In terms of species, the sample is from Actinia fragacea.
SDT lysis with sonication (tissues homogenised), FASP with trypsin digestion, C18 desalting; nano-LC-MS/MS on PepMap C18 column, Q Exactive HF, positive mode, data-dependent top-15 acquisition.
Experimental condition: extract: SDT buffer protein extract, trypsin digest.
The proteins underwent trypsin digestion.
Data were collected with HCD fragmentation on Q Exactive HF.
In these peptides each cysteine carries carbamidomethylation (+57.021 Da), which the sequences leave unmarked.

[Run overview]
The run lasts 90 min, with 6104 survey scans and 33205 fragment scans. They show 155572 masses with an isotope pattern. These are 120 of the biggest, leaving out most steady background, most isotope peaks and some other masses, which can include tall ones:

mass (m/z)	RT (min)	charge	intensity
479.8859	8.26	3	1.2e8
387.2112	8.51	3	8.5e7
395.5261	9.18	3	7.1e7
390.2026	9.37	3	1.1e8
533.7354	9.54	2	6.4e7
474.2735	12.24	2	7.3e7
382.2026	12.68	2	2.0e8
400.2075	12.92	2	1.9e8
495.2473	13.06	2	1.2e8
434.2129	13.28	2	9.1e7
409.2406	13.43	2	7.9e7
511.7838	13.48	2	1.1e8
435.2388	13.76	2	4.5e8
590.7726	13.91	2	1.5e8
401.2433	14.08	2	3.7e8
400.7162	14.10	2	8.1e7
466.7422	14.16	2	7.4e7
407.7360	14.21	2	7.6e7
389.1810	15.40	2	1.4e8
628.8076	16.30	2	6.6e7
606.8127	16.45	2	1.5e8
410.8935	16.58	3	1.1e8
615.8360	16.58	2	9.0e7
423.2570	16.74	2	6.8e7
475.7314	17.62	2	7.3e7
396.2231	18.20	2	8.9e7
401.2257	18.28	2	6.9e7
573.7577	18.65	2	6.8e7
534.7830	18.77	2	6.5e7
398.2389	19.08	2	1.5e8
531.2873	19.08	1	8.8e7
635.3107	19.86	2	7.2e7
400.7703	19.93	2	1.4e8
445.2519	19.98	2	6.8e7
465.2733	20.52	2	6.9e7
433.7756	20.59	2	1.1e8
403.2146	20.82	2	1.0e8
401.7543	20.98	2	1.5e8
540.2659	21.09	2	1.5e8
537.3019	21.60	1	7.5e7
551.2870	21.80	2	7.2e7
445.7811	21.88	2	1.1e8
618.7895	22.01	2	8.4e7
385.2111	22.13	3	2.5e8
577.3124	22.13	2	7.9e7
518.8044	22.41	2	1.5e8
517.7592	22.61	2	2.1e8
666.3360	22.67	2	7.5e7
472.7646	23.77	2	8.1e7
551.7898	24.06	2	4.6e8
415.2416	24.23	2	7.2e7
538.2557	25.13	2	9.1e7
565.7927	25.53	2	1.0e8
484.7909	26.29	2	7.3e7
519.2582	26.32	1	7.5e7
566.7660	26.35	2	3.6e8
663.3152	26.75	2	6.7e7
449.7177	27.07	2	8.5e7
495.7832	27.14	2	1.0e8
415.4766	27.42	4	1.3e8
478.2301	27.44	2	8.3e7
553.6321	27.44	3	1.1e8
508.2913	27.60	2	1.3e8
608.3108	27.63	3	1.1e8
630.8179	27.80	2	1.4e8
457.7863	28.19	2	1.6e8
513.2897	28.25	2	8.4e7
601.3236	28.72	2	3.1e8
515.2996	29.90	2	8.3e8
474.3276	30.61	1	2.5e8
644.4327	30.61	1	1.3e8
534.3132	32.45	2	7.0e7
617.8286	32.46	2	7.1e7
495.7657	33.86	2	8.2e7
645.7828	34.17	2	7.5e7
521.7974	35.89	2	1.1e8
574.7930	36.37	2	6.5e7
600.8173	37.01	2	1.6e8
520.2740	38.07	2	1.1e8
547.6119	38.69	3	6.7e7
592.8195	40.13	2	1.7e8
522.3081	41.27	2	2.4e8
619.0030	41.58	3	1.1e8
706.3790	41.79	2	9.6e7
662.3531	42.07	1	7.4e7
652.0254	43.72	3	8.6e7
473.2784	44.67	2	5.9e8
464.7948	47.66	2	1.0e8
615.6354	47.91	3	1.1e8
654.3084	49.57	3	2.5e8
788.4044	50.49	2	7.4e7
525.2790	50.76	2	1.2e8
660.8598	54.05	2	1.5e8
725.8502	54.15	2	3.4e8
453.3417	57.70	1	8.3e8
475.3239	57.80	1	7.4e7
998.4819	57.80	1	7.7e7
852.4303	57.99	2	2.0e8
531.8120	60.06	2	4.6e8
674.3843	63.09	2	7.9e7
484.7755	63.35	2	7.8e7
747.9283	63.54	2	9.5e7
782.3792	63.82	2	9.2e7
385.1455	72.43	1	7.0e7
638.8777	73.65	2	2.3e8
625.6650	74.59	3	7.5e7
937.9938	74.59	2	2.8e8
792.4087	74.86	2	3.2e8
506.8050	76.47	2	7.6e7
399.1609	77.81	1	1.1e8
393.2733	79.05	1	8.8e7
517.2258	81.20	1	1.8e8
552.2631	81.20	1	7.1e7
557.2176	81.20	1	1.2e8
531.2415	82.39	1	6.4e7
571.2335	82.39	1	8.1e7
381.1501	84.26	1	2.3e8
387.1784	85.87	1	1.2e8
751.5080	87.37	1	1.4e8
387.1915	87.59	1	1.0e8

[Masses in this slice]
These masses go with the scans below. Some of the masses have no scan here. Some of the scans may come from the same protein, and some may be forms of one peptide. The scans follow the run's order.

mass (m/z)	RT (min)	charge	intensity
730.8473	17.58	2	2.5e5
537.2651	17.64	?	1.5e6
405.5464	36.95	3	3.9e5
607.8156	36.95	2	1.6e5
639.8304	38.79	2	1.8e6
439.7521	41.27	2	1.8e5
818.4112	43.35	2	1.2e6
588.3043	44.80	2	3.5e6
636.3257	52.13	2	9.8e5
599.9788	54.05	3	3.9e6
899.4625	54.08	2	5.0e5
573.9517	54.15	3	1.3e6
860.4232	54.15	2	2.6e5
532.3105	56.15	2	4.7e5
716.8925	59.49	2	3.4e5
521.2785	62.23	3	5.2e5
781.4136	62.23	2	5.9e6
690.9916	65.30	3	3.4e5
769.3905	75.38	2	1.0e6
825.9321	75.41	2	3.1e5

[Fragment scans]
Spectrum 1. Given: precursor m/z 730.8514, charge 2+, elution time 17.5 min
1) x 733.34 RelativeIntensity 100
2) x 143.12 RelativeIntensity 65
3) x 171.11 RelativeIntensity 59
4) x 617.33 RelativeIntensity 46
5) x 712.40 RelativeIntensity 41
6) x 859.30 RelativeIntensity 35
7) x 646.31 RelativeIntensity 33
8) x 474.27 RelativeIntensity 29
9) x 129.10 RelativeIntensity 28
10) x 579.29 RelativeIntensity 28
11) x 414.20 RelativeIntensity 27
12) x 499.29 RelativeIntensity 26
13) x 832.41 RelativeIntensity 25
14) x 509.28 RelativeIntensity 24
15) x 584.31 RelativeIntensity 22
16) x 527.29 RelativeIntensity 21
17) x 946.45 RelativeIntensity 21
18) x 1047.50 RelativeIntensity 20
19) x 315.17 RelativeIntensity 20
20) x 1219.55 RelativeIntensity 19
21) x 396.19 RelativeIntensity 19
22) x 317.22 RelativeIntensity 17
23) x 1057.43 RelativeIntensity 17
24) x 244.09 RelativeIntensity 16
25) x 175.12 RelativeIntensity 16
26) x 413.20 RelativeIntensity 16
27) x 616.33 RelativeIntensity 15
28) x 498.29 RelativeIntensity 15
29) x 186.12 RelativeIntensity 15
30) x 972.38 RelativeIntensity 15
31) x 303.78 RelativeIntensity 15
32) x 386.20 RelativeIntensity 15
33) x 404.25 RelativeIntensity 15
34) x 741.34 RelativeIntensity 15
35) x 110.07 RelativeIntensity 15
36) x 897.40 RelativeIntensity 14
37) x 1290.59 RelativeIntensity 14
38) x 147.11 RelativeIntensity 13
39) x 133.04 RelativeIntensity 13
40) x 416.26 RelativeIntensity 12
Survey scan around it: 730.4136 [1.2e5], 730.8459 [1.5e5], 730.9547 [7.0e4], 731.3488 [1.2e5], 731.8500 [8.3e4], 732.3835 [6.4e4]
Assignment: GIAGDTNVSGDAQQK, 99%
Assigned peaks: y1 = 147.11; y4 = 474.27; y6 = 646.31; y7 = 733.34; y8 = 832.41; y9 = 946.45; y10 = 1047.50; y12 = 1219.55; y13 = 1290.59; b2 = 171.11; y1-H2O = 129.10; y3-NH3 = 386.20; a2 = 143.12; int. AGD = 244.09; int. TNV = 315.17

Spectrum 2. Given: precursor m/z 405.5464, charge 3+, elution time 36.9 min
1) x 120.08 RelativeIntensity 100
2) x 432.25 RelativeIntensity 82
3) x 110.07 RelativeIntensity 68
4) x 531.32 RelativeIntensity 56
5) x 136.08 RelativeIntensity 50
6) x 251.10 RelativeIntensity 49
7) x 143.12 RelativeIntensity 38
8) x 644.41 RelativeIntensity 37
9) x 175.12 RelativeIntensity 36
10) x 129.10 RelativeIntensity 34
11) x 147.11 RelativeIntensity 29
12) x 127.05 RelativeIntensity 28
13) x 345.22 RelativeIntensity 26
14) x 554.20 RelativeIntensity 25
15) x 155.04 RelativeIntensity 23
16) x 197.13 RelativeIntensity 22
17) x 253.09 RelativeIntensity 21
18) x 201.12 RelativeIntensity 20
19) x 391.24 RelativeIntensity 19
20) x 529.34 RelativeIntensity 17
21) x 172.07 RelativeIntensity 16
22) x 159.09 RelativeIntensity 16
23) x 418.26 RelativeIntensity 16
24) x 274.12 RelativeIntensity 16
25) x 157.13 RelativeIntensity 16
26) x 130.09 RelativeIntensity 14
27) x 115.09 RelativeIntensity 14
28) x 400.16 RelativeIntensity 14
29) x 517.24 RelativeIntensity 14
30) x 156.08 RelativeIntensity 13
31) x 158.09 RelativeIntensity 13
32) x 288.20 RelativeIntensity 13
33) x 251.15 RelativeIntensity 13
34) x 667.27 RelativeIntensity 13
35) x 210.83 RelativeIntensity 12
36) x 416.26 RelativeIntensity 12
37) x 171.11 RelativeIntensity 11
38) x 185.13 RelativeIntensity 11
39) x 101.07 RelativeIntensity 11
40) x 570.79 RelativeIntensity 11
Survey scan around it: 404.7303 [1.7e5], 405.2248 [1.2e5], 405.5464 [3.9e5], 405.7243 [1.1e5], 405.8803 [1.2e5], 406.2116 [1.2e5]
Assignment: GNFDHIVSGLR, 99%
Assigned peaks: y1 = 175.12; y2 = 288.20; y3 = 345.22; y4 = 432.25; y6 = 644.41; y7++ = 391.24; b2 = 172.07; y1-NH3 = 158.09; y10-NH3++ = 570.79; b2-NH3 = 155.04; b5-NH3 = 554.20; int. GL-CO = 143.12; int. GL = 171.11; int. HI = 251.15; int. DH = 253.09; int. FDH = 400.16; Imm-H = 110.07; Imm-F = 120.08

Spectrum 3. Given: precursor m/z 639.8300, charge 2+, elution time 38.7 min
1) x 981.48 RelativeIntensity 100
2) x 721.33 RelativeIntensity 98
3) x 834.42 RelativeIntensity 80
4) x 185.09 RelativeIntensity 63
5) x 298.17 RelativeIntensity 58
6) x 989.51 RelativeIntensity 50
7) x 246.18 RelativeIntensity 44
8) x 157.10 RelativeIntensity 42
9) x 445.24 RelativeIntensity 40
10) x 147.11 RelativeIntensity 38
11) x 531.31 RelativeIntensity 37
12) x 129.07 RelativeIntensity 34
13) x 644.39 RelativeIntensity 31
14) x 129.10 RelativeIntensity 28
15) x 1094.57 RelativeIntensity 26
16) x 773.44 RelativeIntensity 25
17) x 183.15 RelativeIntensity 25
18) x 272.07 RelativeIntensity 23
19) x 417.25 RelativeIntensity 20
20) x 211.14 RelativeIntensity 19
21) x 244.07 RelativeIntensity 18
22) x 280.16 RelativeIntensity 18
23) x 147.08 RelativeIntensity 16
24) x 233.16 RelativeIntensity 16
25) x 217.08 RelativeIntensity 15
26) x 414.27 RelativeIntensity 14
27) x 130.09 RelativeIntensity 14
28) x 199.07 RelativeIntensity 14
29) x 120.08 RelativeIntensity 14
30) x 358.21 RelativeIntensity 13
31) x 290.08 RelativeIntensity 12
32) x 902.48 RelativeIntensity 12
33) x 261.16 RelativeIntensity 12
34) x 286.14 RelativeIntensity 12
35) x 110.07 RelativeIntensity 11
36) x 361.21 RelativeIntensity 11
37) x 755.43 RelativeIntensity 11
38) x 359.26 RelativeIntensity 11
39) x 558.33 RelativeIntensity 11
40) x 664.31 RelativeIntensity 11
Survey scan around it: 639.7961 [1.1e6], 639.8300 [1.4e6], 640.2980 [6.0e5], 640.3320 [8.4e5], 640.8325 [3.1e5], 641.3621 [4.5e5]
Assignment: SPIFIGSSEDVK, 99%
Assigned peaks: y1 = 147.11; y2 = 246.18; y3 = 361.21; y6 = 664.31; y7 = 721.33; y8 = 834.42; y9 = 981.48; y10 = 1094.57; b2 = 185.09; b3 = 298.17; b4 = 445.24; b5 = 558.33; y1-H2O = 129.10; y1-NH3 = 130.09; b3-H2O = 280.16; a2 = 157.10; a4 = 417.25; int. PI-CO = 183.15; int. SE-H2O = 199.07; int. PI = 211.14; int. SE = 217.08; int. IF-CO = 233.16; int. IF = 261.16; int. PIF = 358.21; Imm-F = 120.08

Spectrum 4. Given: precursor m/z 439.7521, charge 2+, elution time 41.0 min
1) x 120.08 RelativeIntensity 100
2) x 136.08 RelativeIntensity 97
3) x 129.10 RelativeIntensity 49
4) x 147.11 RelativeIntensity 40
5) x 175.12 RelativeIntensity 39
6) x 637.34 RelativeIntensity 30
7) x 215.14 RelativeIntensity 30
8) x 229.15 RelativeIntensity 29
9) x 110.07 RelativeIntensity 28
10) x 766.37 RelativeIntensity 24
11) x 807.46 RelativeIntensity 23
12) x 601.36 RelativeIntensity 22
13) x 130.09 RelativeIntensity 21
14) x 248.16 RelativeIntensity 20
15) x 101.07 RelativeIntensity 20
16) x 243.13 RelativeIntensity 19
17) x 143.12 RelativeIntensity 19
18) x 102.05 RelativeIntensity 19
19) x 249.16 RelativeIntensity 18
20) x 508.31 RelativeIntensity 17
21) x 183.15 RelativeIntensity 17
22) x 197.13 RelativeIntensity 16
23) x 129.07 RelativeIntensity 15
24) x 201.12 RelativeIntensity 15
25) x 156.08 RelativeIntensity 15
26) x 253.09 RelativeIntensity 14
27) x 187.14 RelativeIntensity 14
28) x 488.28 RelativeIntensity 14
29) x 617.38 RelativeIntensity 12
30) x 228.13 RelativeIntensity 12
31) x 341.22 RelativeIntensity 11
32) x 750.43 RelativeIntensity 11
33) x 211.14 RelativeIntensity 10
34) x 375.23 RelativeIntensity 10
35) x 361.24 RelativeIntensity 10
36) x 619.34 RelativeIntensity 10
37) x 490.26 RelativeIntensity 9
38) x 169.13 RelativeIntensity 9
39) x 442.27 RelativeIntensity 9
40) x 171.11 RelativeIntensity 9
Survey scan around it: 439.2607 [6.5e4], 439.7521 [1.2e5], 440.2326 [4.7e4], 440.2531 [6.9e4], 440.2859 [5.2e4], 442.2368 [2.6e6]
Assignment: AGIEFLTK, 99%
Assigned peaks: y1 = 147.11; y2 = 248.16; y3 = 361.24; y4 = 508.31; y6 = 750.43; y7 = 807.46; b2 = 129.07; y1-H2O = 129.10; y1-NH3 = 130.09; y5-H2O = 619.34; a2 = 101.07; Imm-E = 102.05; Imm-F = 120.08

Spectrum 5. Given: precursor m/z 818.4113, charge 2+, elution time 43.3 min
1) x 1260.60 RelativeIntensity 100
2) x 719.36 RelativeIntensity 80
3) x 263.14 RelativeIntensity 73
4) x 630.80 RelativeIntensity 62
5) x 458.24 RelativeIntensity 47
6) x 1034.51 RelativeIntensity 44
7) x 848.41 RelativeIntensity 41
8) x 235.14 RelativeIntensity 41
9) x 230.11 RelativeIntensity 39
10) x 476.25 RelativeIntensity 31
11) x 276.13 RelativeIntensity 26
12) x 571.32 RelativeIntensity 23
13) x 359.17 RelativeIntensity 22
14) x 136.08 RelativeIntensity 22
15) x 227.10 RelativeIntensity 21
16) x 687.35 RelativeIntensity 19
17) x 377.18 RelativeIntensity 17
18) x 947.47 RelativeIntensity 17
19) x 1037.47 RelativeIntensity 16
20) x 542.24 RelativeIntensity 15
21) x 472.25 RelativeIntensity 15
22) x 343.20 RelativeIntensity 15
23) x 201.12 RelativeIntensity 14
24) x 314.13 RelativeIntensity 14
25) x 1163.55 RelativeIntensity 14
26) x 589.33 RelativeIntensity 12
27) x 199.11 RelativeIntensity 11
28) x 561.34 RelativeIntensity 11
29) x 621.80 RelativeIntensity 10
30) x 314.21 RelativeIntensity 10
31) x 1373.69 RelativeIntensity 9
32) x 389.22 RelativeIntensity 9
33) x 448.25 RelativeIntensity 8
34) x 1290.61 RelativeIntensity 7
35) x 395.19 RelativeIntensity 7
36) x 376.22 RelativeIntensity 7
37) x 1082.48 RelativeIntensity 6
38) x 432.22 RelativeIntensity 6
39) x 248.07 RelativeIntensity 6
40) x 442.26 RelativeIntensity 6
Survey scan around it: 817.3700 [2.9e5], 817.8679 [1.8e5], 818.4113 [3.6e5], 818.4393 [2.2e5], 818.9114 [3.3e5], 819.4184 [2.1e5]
Assignment: YVLPESVEPSSVSSR, 99%
Assigned peaks: y4 = 448.25; y7 = 719.36; y8 = 848.41; y9 = 947.47; y10 = 1034.51; y11 = 1163.55; y12 = 1260.60; y12++ = 630.80; y13 = 1373.69; y13++ = 687.35; b2 = 263.14; b3 = 376.22; y12-H2O++ = 621.80; a2 = 235.14; int. PE-CO = 199.11; int. PE = 227.10; int. PES = 314.13; int. PESVE = 542.24; Imm-Y = 136.08

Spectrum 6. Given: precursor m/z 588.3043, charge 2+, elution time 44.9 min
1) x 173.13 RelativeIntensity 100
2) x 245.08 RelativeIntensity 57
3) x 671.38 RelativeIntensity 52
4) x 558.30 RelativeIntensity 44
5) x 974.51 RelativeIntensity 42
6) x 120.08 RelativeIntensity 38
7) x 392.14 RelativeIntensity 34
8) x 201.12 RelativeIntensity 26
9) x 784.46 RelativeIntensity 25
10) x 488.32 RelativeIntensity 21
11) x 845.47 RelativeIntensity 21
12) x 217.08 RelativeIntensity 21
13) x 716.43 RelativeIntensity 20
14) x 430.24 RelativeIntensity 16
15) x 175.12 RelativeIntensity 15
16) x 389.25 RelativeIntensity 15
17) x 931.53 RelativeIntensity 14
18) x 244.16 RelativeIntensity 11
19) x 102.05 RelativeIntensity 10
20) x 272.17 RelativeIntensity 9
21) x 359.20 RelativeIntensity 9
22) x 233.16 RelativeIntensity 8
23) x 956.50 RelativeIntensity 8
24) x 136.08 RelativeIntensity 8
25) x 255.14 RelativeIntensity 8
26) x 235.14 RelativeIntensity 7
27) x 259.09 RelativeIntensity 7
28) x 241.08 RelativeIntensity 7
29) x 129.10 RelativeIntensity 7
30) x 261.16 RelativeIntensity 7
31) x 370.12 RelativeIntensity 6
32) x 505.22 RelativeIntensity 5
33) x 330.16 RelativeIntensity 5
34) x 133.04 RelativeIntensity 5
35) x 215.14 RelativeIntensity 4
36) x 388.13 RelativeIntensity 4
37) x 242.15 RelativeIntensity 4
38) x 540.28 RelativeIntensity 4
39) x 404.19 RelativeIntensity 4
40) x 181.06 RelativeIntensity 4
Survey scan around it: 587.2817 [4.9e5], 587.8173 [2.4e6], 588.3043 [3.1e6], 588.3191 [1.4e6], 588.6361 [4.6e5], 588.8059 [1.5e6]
Assignment: DEFLIQASPR, 99%
Assigned peaks: y1 = 175.12; y2 = 272.17; y3 = 359.20; y4 = 430.24; y5 = 558.30; y6 = 671.38; y7 = 784.46; y8 = 931.53; b2 = 245.08; b3 = 392.14; b4 = 505.22; y2-NH3 = 255.14; y5-H2O = 540.28; a2 = 217.08; int. FL-CO = 233.16; int. IQ = 242.15; int. FL = 261.16; Imm-E = 102.05; Imm-F = 120.08

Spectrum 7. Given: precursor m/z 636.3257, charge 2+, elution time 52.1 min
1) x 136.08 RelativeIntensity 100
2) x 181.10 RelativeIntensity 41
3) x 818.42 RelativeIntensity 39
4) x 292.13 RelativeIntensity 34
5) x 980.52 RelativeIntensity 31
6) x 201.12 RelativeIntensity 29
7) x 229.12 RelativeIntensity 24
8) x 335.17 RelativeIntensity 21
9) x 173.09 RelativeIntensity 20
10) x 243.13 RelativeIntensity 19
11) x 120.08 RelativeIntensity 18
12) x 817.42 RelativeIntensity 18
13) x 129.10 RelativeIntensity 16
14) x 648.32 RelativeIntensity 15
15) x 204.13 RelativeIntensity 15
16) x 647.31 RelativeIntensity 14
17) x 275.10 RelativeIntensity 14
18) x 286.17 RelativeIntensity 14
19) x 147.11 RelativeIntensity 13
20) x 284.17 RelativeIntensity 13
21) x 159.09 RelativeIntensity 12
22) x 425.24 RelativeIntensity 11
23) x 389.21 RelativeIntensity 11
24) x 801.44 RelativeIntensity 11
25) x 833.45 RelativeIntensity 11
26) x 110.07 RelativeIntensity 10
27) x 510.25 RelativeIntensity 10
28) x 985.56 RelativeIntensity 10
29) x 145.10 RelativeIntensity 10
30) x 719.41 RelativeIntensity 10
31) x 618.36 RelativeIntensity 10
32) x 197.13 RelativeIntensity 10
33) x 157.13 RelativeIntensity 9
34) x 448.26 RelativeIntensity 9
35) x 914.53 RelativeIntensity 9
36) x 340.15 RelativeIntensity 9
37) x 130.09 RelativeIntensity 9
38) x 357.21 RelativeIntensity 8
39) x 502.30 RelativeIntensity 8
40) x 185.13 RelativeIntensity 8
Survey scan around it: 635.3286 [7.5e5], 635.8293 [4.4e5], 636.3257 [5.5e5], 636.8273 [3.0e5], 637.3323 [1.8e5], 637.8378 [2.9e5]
Assignment: YQFNTGLIMGK, 99%
Assigned peaks: y1 = 147.11; y2 = 204.13; y3 = 335.17; y4 = 448.26; y6 = 618.36; y7 = 719.41; y8 = 833.45; y9 = 980.52; b2 = 292.13; y1-H2O = 129.10; y1-NH3 = 130.09; b2-NH3 = 275.10; Imm-F = 120.08; Imm-Y = 136.08
Further peaks fit a co-eluting peptide: TAIAIDAIINQK/2 at m/z 635.87, with b2 = 173.09; b3 = 286.17; b4 = 357.21; y3 = 389.21; y4 = 502.30; y7 = 801.44; y8 = 914.53; y9 = 985.56

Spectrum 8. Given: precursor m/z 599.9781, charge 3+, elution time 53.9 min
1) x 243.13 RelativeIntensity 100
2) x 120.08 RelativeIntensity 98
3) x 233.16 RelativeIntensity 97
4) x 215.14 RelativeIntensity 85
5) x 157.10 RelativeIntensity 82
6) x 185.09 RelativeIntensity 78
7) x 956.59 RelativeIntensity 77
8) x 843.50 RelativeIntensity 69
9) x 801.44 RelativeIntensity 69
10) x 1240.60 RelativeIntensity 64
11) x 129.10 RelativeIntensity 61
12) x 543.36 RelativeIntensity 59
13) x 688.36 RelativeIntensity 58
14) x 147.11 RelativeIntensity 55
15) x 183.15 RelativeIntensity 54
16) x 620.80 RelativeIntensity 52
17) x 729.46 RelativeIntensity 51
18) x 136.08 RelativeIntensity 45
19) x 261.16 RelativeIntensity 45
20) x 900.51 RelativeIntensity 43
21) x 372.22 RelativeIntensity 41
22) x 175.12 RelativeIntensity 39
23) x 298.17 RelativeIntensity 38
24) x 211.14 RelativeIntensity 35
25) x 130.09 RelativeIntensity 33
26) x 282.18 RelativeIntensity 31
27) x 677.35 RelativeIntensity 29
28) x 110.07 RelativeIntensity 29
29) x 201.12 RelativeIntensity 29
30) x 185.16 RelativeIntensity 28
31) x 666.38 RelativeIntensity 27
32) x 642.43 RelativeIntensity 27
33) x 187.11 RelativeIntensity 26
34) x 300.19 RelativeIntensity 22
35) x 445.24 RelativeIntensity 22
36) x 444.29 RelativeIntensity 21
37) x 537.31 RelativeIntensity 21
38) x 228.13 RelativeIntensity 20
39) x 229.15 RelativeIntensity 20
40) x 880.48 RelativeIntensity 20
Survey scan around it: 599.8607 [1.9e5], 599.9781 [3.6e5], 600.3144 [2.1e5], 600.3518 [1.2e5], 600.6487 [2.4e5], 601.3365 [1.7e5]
Relative to scan 3, the neutral mass is about 519.27 Da heavier. Shared peaks include scan 3's b2, b3, b4 and y1. Moved by the same mass: that scan's y3 to 880.48 (y7 here), y7 to 1240.60 (y11 here).
Assignment: SPIFIGSSEDVKDYLK, 90%
Assigned peaks: y1 = 147.11; y5 = 666.38; y7 = 880.48; y11 = 1240.60; y11++ = 620.80; y12++ = 677.35; b2 = 185.09; b3 = 298.17; b4 = 445.24; y1-H2O = 129.10; y1-NH3 = 130.09; a2 = 157.10; Imm-F = 120.08; Imm-Y = 136.08

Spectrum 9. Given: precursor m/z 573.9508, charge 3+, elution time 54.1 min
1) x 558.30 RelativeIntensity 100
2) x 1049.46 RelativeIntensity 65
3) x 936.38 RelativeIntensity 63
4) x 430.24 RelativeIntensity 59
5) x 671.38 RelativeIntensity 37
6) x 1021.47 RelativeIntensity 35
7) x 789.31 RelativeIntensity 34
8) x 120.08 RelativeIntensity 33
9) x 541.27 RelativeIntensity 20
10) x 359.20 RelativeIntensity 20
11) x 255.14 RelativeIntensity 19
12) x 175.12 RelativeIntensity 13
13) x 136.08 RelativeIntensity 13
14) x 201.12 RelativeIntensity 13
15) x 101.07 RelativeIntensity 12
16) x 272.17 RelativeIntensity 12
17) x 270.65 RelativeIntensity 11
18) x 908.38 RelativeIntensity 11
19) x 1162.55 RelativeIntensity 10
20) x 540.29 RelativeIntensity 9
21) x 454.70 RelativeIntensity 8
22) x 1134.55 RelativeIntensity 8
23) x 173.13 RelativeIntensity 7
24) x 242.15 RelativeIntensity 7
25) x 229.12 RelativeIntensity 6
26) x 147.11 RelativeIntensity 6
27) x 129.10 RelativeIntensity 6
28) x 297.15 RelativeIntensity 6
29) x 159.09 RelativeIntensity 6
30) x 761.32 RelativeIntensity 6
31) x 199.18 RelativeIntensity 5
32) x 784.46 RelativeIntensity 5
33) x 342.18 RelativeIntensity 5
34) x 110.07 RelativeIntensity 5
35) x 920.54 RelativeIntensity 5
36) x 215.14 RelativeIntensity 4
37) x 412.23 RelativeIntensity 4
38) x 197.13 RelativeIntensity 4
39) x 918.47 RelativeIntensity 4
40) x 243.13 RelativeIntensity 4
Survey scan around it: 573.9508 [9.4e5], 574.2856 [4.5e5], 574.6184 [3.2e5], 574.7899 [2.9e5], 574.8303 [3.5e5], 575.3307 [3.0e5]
Against scan 6, this peptide measures about 544.24 Da heavier. Recurring here: that scan's y1, y2, y3, y4, y5, y6 and y7. Moved by the same mass: scan 6's b2 to 789.31 (b6 here), b3 to 936.38 (b7 here), b4 to 1049.46 (b8 here).
Assignment: DSWRDEFLIQASPR, 99%
Assigned peaks: y1 = 175.12; y2 = 272.17; y3 = 359.20; y4 = 430.24; y5 = 558.30; y6 = 671.38; y7 = 784.46; b6 = 789.31; b7 = 936.38; b8 = 1049.46; b9 = 1162.55; y2-NH3 = 255.14; y3-NH3 = 342.18; y4-H2O = 412.23; y5-H2O = 540.29; y5-NH3 = 541.27; y5-H2O++ = 270.65; a6 = 761.32; a7 = 908.38; a8 = 1021.47; a9 = 1134.55; int. IQ = 242.15; Imm-Q = 101.07; Imm-F = 120.08; Imm-W = 159.09

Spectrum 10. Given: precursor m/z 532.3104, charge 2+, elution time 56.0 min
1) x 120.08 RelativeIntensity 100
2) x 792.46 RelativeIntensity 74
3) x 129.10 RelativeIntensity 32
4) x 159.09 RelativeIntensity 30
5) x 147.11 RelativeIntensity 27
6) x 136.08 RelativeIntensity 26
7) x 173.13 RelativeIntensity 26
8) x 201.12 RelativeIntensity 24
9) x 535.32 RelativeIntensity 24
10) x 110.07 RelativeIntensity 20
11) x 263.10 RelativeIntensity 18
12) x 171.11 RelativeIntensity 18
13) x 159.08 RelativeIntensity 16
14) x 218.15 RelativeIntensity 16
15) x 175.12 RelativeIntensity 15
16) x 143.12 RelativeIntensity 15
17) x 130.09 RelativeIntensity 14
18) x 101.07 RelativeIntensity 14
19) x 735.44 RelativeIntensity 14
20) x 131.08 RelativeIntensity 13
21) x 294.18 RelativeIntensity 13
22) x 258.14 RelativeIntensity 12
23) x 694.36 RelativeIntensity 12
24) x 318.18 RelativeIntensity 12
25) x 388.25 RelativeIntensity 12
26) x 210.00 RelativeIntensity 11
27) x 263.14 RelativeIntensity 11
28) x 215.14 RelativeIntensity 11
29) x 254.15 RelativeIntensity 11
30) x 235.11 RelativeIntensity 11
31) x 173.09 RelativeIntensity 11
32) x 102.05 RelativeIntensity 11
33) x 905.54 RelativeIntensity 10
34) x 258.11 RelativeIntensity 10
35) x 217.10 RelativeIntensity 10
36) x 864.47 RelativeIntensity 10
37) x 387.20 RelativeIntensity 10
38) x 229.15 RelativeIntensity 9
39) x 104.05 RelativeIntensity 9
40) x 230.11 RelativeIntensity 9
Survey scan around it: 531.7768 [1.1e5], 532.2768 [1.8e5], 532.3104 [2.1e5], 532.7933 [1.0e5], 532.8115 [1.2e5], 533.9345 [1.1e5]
Assignment: ASIGSIFGIAK, 99%
Assigned peaks: y1 = 147.11; y2 = 218.15; y4 = 388.25; y5 = 535.32; y7 = 735.44; y8 = 792.46; y9 = 905.54; b2 = 159.08; y1-H2O = 129.10; y1-NH3 = 130.09; y2-NH3 = 201.12; b3-H2O = 254.15; a2 = 131.08; int. IG-CO = 143.12; int. IG = 171.11; int. SIG = 258.14; int. IFG = 318.18; Imm-F = 120.08

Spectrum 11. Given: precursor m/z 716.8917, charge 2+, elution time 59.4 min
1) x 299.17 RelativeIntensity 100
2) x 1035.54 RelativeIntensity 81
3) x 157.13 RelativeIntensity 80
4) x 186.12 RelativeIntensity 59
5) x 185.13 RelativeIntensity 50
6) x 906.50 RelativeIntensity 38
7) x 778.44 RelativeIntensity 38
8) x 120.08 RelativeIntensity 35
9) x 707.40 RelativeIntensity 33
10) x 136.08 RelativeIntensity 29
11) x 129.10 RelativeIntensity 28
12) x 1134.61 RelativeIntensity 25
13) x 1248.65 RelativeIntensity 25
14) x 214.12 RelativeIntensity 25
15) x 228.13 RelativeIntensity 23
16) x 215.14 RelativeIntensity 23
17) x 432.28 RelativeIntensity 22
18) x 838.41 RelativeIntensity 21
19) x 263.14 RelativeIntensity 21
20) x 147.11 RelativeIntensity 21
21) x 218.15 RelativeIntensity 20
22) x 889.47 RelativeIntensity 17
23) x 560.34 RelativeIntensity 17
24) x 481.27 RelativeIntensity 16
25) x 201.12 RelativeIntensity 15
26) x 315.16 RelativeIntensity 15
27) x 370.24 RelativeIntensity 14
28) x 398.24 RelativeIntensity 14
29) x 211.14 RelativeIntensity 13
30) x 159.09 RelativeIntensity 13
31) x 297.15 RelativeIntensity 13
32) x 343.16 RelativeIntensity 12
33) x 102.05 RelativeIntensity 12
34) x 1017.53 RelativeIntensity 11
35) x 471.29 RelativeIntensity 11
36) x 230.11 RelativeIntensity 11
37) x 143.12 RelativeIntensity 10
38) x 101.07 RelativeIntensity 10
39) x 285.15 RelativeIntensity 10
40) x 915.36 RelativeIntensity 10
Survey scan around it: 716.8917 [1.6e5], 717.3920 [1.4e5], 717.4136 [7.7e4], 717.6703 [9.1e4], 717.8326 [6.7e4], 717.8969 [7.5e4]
Assignment: AINVEQAFQTIAK, 99%
Assigned peaks: y1 = 147.11; y2 = 218.15; y4 = 432.28; y5 = 560.34; y6 = 707.40; y7 = 778.44; y8 = 906.50; y9 = 1035.54; y10 = 1134.61; y11 = 1248.65; b2 = 185.13; b3 = 299.17; b4 = 398.24; y1-H2O = 129.10; y2-NH3 = 201.12; y8-NH3 = 889.47; y9-H2O = 1017.53; a2 = 157.13; a4 = 370.24; int. NV-CO = 186.12; int. NV = 214.12; int. TI = 215.14; int. IN = 228.13; int. QT = 230.11; int. NVE = 343.16; Imm-Q = 101.07; Imm-E = 102.05; Imm-F = 120.08

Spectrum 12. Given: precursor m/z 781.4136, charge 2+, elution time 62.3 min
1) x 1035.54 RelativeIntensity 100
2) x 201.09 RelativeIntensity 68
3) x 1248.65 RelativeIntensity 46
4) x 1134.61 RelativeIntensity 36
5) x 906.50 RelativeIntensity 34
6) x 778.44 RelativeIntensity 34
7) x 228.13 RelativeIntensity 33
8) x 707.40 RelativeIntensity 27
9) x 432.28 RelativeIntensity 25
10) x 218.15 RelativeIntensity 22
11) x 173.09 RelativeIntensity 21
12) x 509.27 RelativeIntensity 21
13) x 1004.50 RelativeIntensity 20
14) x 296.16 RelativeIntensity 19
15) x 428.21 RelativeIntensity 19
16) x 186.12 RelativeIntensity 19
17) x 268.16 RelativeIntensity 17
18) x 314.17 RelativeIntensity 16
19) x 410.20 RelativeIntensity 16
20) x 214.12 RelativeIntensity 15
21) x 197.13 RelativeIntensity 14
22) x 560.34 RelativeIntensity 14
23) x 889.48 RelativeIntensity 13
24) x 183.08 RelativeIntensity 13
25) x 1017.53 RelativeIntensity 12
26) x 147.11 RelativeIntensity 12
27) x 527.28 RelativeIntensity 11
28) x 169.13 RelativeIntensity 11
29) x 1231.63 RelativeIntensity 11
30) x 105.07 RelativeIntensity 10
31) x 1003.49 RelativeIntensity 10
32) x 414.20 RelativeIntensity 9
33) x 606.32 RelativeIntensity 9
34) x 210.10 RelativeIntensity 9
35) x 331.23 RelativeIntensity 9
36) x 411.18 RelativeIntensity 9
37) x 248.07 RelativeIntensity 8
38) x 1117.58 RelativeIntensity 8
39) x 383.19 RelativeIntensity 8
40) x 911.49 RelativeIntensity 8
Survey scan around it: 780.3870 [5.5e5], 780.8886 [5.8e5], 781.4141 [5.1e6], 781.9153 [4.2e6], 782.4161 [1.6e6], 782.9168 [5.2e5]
Compared with scan 11, this peptide measures about 129.04 Da heavier. The peaks in common include scan 11's y4, y5, y6, y7, y8, y9, y10 and y11. Shifted by that mass: scan 11's b2 to 314.17 (b3 here), b3 to 428.21 (b4 here), b4 to 527.28 (b5 here).
Assignment: EAINVEQAFQTIAK, 99%
Assigned peaks: y1 = 147.11; y2 = 218.15; y3 = 331.23; y4 = 432.28; y5 = 560.34; y6 = 707.40; y7 = 778.44; y8 = 906.50; y9 = 1035.54; y10 = 1134.61; y11 = 1248.65; b2 = 201.09; b3 = 314.17; b4 = 428.21; b5 = 527.28; y8-NH3 = 889.48; y9-H2O = 1017.53; y10-NH3 = 1117.58; y11-NH3 = 1231.63; b2-H2O = 183.08; b3-H2O = 296.16; b4-H2O = 410.20; b4-NH3 = 411.18; b5-H2O = 509.27; a2 = 173.09; int. NV-CO = 186.12; int. NV = 214.12; int. IN = 228.13

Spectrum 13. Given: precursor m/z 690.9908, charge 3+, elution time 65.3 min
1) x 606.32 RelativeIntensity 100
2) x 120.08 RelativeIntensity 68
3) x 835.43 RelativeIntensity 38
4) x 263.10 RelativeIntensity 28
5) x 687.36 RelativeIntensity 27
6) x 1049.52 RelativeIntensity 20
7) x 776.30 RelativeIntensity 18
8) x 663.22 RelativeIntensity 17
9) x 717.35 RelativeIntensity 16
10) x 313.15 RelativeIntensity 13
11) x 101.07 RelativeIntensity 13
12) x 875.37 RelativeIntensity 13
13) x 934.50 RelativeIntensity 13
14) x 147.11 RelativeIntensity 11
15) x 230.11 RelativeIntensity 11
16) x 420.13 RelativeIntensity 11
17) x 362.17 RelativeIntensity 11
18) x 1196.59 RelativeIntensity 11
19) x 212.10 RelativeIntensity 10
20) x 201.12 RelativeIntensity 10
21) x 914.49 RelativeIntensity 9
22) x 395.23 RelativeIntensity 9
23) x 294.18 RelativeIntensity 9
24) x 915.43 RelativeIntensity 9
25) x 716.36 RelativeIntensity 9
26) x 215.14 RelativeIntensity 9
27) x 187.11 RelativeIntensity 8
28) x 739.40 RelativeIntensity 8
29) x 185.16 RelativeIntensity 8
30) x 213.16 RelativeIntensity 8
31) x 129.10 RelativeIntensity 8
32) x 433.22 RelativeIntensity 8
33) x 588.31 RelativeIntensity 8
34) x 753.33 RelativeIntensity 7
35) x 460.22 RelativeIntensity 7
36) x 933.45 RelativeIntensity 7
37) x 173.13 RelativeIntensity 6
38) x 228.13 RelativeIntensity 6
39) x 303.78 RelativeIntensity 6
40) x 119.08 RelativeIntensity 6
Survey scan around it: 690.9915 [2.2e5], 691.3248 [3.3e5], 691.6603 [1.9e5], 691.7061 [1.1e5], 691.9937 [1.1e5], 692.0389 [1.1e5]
Assignment: GADCCVLVFDVTQPNTFK, 99%
Assigned peaks: y1 = 147.11; y2 = 294.18; y3 = 395.23; y5 = 606.32; y7 = 835.43; y8 = 934.50; y9 = 1049.52; y10 = 1196.59; b6 = 663.22; b7 = 776.30; b8 = 875.37; y1-H2O = 129.10; y5-H2O = 588.31; y6-H2O = 716.36; y6-NH3 = 717.35; a2 = 101.07; int. VT-CO = 173.13; int. VL-CO = 185.16; int. VT = 201.12; int. PN = 212.10; int. VL = 213.16; int. TQ = 230.11; int. FD = 263.10; int. PNT = 313.15; int. VFD = 362.17; int. CCV = 420.13; int. PNTF = 460.22; Imm-F = 120.08

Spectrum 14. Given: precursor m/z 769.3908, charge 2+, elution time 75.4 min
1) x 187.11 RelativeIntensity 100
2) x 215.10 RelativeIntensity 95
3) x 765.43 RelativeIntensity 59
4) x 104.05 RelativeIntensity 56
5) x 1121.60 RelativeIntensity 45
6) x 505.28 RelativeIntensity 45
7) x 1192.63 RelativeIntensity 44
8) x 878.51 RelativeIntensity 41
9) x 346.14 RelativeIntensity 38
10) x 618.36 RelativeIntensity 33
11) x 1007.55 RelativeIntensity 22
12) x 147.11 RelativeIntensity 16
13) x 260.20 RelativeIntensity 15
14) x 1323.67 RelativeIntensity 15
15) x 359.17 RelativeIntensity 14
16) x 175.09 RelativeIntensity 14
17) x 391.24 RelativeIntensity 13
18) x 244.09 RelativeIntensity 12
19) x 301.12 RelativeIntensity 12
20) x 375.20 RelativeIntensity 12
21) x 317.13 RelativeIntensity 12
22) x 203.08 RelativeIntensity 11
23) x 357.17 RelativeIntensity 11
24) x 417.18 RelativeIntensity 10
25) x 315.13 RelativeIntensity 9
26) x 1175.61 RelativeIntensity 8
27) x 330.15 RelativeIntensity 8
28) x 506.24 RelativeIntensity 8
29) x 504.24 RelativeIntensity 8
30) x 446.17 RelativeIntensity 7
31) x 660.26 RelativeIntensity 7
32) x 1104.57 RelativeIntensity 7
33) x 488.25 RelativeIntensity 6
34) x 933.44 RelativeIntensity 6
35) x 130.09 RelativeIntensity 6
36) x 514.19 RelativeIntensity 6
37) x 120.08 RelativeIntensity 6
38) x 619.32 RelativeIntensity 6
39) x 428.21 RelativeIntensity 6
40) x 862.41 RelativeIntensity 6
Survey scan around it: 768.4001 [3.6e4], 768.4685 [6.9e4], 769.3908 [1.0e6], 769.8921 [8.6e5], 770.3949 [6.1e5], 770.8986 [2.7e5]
Assignment: DVMANELFINMLK, 99%
Assigned peaks: y1 = 147.11; y2 = 260.20; y3 = 391.24; y4 = 505.28; y5 = 618.36; y6 = 765.43; y7 = 878.51; y8 = 1007.55; y9 = 1121.60; y10 = 1192.63; y11 = 1323.67; b2 = 215.10; b3 = 346.14; b4 = 417.18; b6 = 660.26; y1-NH3 = 130.09; y4-NH3 = 488.25; y9-NH3 = 1104.57; y10-NH3 = 1175.61; b5-NH3 = 514.19; a2 = 187.11; int. MA-CO = 175.09; int. MA = 203.08; int. NE = 244.09; int. ANE = 315.13; int. MAN = 317.13; int. NEL = 357.17; int. INM = 359.17; int. FIN = 375.20; int. ANEL = 428.21; int. MANE = 446.17; int. NELF = 504.24; int. FINM = 506.24; Imm-M = 104.05; Imm-F = 120.08

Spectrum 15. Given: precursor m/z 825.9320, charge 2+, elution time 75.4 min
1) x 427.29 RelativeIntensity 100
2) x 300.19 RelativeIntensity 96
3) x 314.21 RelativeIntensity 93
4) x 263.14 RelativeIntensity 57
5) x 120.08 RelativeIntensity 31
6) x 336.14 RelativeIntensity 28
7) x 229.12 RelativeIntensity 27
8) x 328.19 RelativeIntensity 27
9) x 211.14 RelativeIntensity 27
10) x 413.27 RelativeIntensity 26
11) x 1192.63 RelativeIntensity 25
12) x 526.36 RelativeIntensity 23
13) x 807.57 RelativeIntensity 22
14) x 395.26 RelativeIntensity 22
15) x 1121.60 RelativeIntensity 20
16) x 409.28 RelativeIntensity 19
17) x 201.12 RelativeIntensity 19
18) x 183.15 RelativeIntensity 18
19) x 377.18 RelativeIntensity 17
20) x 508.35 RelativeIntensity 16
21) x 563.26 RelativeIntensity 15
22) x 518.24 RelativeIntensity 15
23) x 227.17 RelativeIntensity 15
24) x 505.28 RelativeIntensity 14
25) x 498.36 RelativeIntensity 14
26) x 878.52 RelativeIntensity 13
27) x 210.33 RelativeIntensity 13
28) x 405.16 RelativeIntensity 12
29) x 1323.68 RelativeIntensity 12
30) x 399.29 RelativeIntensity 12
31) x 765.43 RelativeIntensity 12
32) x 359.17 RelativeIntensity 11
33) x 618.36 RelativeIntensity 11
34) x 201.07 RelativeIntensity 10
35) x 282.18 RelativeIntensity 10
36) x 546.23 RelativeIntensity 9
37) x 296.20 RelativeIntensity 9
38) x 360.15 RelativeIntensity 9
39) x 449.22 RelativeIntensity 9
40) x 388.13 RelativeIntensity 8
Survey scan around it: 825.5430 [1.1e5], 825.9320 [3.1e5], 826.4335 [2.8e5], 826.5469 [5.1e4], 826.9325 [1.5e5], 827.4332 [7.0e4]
Relative to scan 14, the neutral mass is about 113.08 Da heavier. The two peak together, so the shorter may have broken off the longer in the ion source. Recurring here: scan 14's y4, y5, y6, y7, y9, y10 and y11. Shifted by that mass: scan 14's b2 to 328.19 (b3 here).
Assignment: LDVMANELFINMLK, 99%
Assigned peaks: y4 = 505.28; y5 = 618.36; y6 = 765.43; y7 = 878.52; y9 = 1121.60; y10 = 1192.63; y11 = 1323.68; b2 = 229.12; b3 = 328.19; a2 = 201.12; a3 = 300.19; int. INM = 359.17; Imm-F = 120.08

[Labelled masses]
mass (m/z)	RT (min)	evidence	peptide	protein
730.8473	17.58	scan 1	GIAGDTNVSGDAQQK	Fructose-1,6-bisphosphatase isozyme 2 (A0A6P8I5E0)
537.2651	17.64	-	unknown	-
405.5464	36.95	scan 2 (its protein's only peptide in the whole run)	GNFDHIVSGLR	Golgin subfamily B member 1-like isoform X1 (A0A6P8IUF8) (rests on one peptide)
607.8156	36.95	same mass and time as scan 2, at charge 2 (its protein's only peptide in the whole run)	GNFDHIVSGLR	Golgin subfamily B member 1-like isoform X1 (A0A6P8IUF8) (rests on one peptide)
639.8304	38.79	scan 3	SPIFIGSSEDVK	Fructose-1,6-bisphosphatase isozyme 2 (A0A6P8I5E0)
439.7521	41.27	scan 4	AGIEFLTK	Probable glutamine--tRNA ligase (A0A6P8J047)
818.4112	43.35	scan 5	YVLPESVEPSSVSSR	Heat shock protein beta-6-like (A0A6P8IQR8)
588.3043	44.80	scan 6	DEFLIQASPR	Ras-related protein Rab-7a (A0A6P8IIF8)
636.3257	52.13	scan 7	YQFNTGLIMGK	Probable glutamine--tRNA ligase (A0A6P8J047)
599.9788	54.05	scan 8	SPIFIGSSEDVKDYLK	Fructose-1,6-bisphosphatase isozyme 2 (A0A6P8I5E0)
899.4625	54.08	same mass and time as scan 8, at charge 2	SPIFIGSSEDVKDYLK	Fructose-1,6-bisphosphatase isozyme 2 (A0A6P8I5E0)
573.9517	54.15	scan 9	DSWRDEFLIQASPR	Ras-related protein Rab-7a (A0A6P8IIF8)
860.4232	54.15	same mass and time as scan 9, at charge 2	DSWRDEFLIQASPR	Ras-related protein Rab-7a (A0A6P8IIF8)
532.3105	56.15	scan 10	ASIGSIFGIAK	Fructose-1,6-bisphosphatase isozyme 2 (A0A6P8I5E0)
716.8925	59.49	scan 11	AINVEQAFQTIAK	Ras-related protein Rab-7a (A0A6P8IIF8)
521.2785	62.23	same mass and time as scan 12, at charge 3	EAINVEQAFQTIAK	Ras-related protein Rab-7a (A0A6P8IIF8)
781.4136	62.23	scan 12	EAINVEQAFQTIAK	Ras-related protein Rab-7a (A0A6P8IIF8)
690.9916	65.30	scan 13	GADCCVLVFDVTQPNTFK	Ras-related protein Rab-7a (A0A6P8IIF8)
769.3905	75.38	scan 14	DVMANELFINMLK	Fructose-1,6-bisphosphatase isozyme 2 (A0A6P8I5E0)
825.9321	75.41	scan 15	LDVMANELFINMLK	Fructose-1,6-bisphosphatase isozyme 2 (A0A6P8I5E0)

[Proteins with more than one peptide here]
- Scans 1, 3, 8, 10, 14 and 15: 6 peptides of Fructose-1,6-bisphosphatase isozyme 2 (LOC116299279, A0A6P8I5E0, Actinia tenebrosa). These scans cover residues 55-83, 127-137 and 313-328 of its 338 residues.
- Scans 4 and 7: 2 peptides of Probable glutamine--tRNA ligase (LOC116306845, A0A6P8J047, Actinia tenebrosa). These scans cover residues 118-125 and 172-182 of its 806 residues.
- Scans 6, 9, 11, 12 and 13: 5 peptides of Ras-related protein Rab-7a (LOC116301417, A0A6P8IIF8, Actinia tenebrosa). These scans cover residues 80-97, 100-113 and 158-171 of its 205 residues.